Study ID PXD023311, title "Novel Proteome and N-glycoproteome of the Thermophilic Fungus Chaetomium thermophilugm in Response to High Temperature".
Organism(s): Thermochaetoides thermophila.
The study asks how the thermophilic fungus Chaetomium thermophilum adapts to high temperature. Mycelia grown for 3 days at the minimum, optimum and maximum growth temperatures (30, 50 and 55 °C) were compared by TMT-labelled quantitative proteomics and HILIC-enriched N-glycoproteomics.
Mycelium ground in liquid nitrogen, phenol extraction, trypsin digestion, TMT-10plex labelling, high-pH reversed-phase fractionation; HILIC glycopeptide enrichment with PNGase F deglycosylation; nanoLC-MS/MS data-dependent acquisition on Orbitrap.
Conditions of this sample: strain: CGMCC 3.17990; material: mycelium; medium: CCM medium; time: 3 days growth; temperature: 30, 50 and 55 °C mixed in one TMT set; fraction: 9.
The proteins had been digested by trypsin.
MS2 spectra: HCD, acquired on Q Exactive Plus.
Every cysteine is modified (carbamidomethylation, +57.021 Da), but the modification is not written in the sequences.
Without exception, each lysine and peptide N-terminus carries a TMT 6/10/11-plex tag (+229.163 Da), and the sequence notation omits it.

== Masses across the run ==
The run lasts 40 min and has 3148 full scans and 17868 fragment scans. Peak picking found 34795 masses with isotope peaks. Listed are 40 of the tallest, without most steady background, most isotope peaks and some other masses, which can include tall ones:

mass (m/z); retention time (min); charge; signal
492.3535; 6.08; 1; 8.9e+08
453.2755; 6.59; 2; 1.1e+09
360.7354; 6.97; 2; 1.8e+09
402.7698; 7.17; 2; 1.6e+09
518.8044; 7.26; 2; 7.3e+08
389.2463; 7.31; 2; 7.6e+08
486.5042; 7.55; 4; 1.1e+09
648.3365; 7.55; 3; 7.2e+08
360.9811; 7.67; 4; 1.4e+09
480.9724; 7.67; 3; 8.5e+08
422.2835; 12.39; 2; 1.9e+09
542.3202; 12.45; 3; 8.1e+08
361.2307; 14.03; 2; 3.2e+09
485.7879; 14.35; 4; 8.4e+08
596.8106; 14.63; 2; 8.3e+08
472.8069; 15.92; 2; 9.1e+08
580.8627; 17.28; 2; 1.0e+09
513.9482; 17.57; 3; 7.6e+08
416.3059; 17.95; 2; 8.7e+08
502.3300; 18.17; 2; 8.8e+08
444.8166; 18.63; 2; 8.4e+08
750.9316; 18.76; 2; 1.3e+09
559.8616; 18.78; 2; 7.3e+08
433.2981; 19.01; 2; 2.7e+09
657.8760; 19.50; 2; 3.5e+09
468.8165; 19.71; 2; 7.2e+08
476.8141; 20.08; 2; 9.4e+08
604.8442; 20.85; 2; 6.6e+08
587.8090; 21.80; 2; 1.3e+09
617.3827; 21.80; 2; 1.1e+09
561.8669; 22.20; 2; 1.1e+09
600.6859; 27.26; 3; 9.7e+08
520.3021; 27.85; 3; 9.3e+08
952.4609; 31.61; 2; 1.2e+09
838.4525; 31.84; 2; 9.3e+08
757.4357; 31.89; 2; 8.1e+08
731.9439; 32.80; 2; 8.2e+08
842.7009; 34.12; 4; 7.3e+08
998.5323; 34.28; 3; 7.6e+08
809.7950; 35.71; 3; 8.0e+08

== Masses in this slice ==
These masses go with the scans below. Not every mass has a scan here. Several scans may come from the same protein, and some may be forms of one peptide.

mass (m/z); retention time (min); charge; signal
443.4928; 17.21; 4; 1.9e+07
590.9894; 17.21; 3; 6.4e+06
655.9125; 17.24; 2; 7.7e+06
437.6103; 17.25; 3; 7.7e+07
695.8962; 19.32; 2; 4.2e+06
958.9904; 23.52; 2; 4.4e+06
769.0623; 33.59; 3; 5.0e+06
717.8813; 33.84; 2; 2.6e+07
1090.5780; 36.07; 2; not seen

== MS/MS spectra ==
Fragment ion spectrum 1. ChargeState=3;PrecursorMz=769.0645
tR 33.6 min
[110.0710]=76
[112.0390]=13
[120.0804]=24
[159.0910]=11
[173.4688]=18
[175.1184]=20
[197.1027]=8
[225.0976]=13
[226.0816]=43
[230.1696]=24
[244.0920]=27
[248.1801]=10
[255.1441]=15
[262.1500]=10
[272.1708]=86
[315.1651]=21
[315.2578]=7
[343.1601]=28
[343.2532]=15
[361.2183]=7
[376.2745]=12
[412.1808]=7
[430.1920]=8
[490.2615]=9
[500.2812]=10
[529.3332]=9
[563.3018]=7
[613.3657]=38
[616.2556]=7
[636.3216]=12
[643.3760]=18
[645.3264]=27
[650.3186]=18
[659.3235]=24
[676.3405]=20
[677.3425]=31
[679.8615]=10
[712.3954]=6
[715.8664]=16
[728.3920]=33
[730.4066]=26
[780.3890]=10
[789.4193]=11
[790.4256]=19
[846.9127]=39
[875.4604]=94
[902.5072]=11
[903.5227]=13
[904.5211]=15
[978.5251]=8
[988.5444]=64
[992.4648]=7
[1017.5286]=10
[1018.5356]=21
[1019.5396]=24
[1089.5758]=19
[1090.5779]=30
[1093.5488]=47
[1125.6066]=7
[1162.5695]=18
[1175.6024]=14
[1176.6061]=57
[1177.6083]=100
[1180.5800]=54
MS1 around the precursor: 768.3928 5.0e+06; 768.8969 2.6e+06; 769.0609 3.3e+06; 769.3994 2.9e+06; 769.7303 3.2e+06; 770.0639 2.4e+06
Candidate peptides: {"IWNSFTDSHLFDIVEPR": "99%"}
From: UDENN domain-containing protein (CTHT_0039100, G0S3W3, Chaetomium thermophilum)
Peak assignments: immonium H 110.0710, immonium F 120.0804, immonium W 159.0910, y1+ 175.1184, internal SH-CO 197.1027, internal SH 225.0976, whole tag 230.1696, y2-NH3+ 255.1441, y2+ 272.1708, a1+ 315.2578, b1+ 343.2532, y4+ 500.2812, b2+ 529.3332, y9++ 563.3018, y5+ 613.3657, b3+ 643.3760, b9-H2O++ 650.3186, b9++ 659.3235, b4-H2O+ 712.3954, b10++ 715.8664, y6+ 728.3920, b4+ 730.4066, b11-H2O++ 780.3890, b12++ 846.9127, y7+ 875.4604, b6+ 978.5251, y8+ 988.5444, b7+ 1093.5488, y9+ 1125.6066, b8-H2O+ 1162.5695, b8+ 1180.5800

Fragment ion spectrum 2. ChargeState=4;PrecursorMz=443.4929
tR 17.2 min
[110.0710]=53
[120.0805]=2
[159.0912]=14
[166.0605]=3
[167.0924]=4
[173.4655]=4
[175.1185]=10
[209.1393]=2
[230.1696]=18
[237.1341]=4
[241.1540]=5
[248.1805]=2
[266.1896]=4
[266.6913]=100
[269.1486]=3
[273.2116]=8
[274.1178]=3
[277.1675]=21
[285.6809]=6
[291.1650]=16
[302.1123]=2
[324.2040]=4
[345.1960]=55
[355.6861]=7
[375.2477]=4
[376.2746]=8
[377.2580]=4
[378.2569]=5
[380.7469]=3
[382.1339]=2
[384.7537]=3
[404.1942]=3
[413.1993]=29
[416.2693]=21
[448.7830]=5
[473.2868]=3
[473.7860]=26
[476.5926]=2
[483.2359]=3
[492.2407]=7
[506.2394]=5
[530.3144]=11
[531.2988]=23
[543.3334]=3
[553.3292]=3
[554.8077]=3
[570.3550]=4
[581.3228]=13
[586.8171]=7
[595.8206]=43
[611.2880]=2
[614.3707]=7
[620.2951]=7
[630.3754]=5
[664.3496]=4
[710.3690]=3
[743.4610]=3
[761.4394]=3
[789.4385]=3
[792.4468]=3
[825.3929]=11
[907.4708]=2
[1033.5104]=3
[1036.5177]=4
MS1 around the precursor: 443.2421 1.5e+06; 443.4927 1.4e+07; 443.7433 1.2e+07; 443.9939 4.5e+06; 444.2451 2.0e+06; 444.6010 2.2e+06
Candidate peptides: {"DVHEDWLDKR": "99%"}
From: Squalene synthase (CTHT_0047830, G0SAU6, Chaetomium thermophilum)
Peak assignments: immonium H 110.0710, immonium W 159.0912, y1+ 175.1185, internal VH-CO 209.1393, whole tag 230.1696, internal VH 237.1341, y2++ 266.6913, internal DW-CO 274.1178, b3++ 291.1650, internal DW 302.1123, y3++ 324.2040, b1+ 345.1960, b4++ 355.6861, y4++ 380.7469, internal HED 382.1339, b5-H2O++ 404.1942, b5++ 413.1993, a2+ 416.2693, y5++ 473.7860, b6++ 506.2394, y6++ 531.2988, a3+ 553.3292, b3+ 581.3228, y7-H2O++ 586.8171, y7++ 595.8206, b8-H2O++ 611.2880, b8++ 620.2951, y3-NH3+ 630.3754, y8++ 664.3496, b4+ 710.3690, y4-NH3+ 743.4610, b5+ 825.3929

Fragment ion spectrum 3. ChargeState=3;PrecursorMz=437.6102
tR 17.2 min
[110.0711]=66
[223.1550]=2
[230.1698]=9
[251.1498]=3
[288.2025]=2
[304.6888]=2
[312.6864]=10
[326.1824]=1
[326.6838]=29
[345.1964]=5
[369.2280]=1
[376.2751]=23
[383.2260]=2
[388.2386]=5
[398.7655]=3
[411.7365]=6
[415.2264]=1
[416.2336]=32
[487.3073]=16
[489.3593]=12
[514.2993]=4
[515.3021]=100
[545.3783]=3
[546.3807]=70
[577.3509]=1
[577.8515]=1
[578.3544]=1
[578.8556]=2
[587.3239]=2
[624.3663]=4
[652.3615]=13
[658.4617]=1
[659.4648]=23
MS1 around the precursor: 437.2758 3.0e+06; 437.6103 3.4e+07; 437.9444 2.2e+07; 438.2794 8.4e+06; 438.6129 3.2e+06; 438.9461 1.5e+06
Candidate peptides: {"DAVHLGLK": "99%"}
From: NADH-ubiquinone oxidoreductase-like protein (CTHT_0016630, G0S2B3, Chaetomium thermophilum)
Peak assignments: immonium H 110.0711, internal HL-CO 223.1550, whole tag 230.1698, internal HL 251.1498, b4++ 326.6838, b1+ 345.1964, y1+ 376.2751, b5++ 383.2260, a2+ 388.2386, y5++ 398.7655, b6++ 411.7365, b2+ 416.2336, a3+ 487.3073, y2+ 489.3593, b3+ 515.3021, y3+ 546.3807, a4+ 624.3663, b4+ 652.3615, y4+ 659.4648

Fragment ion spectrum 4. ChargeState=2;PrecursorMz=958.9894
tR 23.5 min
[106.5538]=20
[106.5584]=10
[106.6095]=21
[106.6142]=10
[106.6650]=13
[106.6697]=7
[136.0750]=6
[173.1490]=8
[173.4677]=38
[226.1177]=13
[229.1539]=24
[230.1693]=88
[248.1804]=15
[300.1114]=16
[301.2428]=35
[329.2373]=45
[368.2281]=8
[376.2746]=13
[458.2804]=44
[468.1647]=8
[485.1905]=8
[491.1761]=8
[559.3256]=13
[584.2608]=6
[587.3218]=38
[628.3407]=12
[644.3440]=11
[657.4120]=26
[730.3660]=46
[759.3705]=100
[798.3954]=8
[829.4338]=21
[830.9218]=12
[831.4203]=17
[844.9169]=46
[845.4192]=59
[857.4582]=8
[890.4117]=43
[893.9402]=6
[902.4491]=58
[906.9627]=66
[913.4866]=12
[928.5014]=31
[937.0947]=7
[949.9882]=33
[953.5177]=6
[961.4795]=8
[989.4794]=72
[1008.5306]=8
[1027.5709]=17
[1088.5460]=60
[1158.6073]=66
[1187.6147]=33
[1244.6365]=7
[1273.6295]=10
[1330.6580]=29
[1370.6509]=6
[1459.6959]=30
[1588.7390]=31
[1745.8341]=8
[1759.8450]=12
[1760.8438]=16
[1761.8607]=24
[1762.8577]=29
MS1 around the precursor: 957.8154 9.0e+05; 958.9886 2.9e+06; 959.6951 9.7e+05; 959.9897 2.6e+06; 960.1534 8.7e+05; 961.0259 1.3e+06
Candidate peptides: none found

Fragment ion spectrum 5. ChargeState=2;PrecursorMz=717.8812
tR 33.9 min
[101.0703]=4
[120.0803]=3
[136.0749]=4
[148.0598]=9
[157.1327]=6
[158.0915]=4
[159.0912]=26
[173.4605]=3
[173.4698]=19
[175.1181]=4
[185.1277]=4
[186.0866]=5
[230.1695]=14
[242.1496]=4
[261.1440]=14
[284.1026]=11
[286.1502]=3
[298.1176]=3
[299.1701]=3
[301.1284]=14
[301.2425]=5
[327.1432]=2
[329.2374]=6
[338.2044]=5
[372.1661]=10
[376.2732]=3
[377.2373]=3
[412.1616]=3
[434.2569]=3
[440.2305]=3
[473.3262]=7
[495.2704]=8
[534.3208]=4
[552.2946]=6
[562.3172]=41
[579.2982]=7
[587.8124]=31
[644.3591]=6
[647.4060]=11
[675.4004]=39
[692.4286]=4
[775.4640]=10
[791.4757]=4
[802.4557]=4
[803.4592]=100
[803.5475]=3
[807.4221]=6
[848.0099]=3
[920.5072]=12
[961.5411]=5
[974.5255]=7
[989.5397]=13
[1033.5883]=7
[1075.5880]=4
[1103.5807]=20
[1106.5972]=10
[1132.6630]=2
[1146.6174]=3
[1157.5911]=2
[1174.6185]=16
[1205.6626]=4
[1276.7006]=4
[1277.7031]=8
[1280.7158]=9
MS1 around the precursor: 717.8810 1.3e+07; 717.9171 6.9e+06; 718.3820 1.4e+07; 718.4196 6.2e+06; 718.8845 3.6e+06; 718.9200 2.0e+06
Candidate peptides: {"FGQIQWNALE": "99%"}
From: Small ribosomal subunit protein bS6m (CTHT_0072210, G0SFU9, Chaetomium thermophilum)
Peak assignments: immonium Q 101.0703, immonium F 120.0803, y1+ 148.0598, internal AL-CO 157.1327, internal GQ-CO 158.0915, immonium W 159.0912, internal AL 185.1277, internal GQ 186.0866, whole tag 230.1695, internal QI 242.1496, y2+ 261.1440, internal GQI 299.1701, internal WN 301.1284, internal WNA 372.1661, b1+ 377.2373, b2+ 434.2569, a3+ 534.3208, b3+ 562.3172, a4+ 647.4060, b4+ 675.4004, a5+ 775.4640, b5+ 803.4592, a6+ 961.5411, b6+ 989.5397, a7+ 1075.5880, b7+ 1103.5807, a8+ 1146.6174, b8-NH3+ 1157.5911, b8+ 1174.6185
Further peaks fit a co-eluting peptide: VWEYLLVQR (2+, m/z 717.92): y1+ 175.1181, b3+ 644.3591, y6+ 791.4757, b4+ 807.4221, b5+ 920.5072, b6+ 1033.5883, y8+ 1106.5972, b7+ 1132.6630

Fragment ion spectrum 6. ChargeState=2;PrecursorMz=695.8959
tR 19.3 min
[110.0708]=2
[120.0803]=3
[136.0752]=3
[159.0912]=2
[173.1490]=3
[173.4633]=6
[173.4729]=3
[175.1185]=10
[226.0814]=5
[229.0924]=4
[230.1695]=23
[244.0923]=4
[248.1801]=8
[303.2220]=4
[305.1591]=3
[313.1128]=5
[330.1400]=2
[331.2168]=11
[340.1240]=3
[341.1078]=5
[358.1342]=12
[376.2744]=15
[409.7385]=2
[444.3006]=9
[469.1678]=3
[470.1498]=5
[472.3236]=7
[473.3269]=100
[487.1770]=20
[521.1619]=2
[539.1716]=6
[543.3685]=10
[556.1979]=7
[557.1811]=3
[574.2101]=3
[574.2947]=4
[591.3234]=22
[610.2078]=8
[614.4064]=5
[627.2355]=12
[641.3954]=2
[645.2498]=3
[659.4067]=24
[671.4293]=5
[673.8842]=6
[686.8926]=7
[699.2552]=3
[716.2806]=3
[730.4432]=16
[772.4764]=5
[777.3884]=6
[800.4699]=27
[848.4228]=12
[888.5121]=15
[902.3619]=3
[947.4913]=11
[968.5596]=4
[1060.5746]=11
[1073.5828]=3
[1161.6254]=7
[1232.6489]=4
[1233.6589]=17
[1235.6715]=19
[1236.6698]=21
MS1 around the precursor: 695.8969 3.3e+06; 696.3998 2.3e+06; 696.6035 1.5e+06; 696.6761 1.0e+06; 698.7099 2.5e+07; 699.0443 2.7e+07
Candidate peptides: {"TLVAGEPATFR": "99%"}
From: Hypercellular protein hypA-like protein (CTHT_0028180, G0S7H7, Chaetomium thermophilum)
Peak assignments: immonium F 120.0803, y1+ 175.1185, whole tag 230.1695, a1+ 303.2220, y2-NH3+ 305.1591, b1+ 331.2168, b2+ 444.3006, b3+ 543.3685, y5-NH3+ 574.2947, y5+ 591.3234, b4+ 614.4064, b5+ 671.4293, p-H2O++ 686.8926, a6+ 772.4764, y7+ 777.3884, b6+ 800.4699, y8+ 848.4228, y9+ 947.4913, b8+ 968.5596, y10+ 1060.5746

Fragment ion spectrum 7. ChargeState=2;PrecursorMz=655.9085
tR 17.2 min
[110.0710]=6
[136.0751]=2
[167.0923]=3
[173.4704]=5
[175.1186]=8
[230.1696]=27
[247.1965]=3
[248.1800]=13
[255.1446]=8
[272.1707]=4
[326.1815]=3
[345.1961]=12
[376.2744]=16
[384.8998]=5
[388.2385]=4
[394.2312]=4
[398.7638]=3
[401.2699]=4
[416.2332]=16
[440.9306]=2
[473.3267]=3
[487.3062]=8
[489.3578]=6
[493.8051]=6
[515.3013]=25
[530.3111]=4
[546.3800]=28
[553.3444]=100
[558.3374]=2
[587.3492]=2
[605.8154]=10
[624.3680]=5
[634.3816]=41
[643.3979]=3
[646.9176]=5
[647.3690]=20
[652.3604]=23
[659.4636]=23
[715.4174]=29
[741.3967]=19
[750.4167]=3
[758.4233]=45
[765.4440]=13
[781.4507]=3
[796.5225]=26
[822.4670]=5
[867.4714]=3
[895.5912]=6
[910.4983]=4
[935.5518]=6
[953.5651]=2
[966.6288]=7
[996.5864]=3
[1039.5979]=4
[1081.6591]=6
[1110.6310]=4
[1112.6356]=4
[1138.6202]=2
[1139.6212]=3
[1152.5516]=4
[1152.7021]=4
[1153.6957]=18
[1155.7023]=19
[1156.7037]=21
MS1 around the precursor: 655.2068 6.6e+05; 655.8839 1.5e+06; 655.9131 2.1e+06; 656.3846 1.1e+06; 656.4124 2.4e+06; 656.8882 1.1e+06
The same neutral mass as scan 3, at another charge and at about the same time. Shared peaks include that scan's b2+, b3+, b4+, y1+, y2+, y3+, y4+ and y5++.
Candidate peptides: {"DAVHLGLK": "90%"}
From: NADH-ubiquinone oxidoreductase-like protein (CTHT_0016630, G0S2B3, Chaetomium thermophilum)
Peak assignments: immonium H 110.0710, whole tag 230.1696, b1+ 345.1961, y1+ 376.2744, a2+ 388.2385, y5++ 398.7638, b2+ 416.2332, a3+ 487.3062, y2+ 489.3578, b3+ 515.3013, y3+ 546.3800, a4+ 624.3680, b4+ 652.3604, y4+ 659.4636, b5+ 765.4440, y5+ 796.5225, b6+ 822.4670, y6+ 895.5912, b7+ 935.5518, y7+ 966.6288

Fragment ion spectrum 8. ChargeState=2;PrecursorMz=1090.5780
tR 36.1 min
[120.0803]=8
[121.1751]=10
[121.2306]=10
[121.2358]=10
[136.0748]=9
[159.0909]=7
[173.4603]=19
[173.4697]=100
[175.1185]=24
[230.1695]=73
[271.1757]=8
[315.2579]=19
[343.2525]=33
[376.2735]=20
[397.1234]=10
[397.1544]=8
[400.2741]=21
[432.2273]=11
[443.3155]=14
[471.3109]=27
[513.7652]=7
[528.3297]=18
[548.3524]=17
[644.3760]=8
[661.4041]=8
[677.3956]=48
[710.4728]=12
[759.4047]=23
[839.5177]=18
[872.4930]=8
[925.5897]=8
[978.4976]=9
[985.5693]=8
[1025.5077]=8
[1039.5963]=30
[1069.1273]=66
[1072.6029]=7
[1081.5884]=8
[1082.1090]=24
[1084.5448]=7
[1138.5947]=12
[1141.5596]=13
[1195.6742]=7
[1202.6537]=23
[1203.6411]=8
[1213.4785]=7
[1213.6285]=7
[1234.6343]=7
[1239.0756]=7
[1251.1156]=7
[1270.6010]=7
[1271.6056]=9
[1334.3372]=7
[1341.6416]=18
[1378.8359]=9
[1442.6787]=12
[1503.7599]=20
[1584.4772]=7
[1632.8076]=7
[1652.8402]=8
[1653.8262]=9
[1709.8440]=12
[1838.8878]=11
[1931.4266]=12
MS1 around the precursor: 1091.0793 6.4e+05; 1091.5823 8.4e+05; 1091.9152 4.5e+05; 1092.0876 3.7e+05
Candidate peptides: {"LGAGPLTAEYWDEFLLR": "99%"}
From: Hypercellular protein hypA-like protein (CTHT_0028180, G0S7H7, Chaetomium thermophilum)
Peak assignments: immonium F 120.0803, immonium Y 136.0748, immonium W 159.0909, y1+ 175.1185, whole tag 230.1695, y2-NH3+ 271.1757, a1+ 315.2579, b1+ 343.2525, b2+ 400.2741, a3+ 443.3155, b3+ 471.3109, b4+ 528.3297, y4+ 548.3524, y5+ 677.3956, b7+ 839.5177, y7+ 978.4976, b9+ 1039.5963, y8+ 1141.5596, b10+ 1202.6537, y9+ 1270.6010, y9+ iso1 1271.6056, y10+ 1341.6416, y11+ 1442.6787, b12+ 1503.7599, b13+ 1632.8076, y13+ 1652.8402, y14+ 1709.8440

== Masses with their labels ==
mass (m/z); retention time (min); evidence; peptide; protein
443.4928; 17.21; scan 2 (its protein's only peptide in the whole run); DVHEDWLDKR; Squalene synthase (G0SAU6) (rests on one peptide)
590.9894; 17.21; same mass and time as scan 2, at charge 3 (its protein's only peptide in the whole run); DVHEDWLDKR; Squalene synthase (G0SAU6) (rests on one peptide)
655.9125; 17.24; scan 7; DAVHLGLK; NADH-ubiquinone oxidoreductase-like protein (G0S2B3)
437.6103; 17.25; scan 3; DAVHLGLK; NADH-ubiquinone oxidoreductase-like protein (G0S2B3)
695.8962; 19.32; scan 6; TLVAGEPATFR; Hypercellular protein hypA-like protein (G0S7H7)
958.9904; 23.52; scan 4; unassigned; -
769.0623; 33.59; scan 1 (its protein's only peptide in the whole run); IWNSFTDSHLFDIVEPR; UDENN domain-containing protein (G0S3W3) (rests on one peptide)
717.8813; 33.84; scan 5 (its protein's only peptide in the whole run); FGQIQWNALE; Small ribosomal subunit protein bS6m (G0SFU9) (rests on one peptide)
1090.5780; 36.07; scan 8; LGAGPLTAEYWDEFLLR; Hypercellular protein hypA-like protein (G0S7H7)

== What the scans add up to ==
- Scans 6 and 8: 2 peptides of Hypercellular protein hypA-like protein (CTHT_0028180, G0S7H7, Chaetomium thermophilum). These scans cover residues 737-753 and 807-817 of its 1441 residues.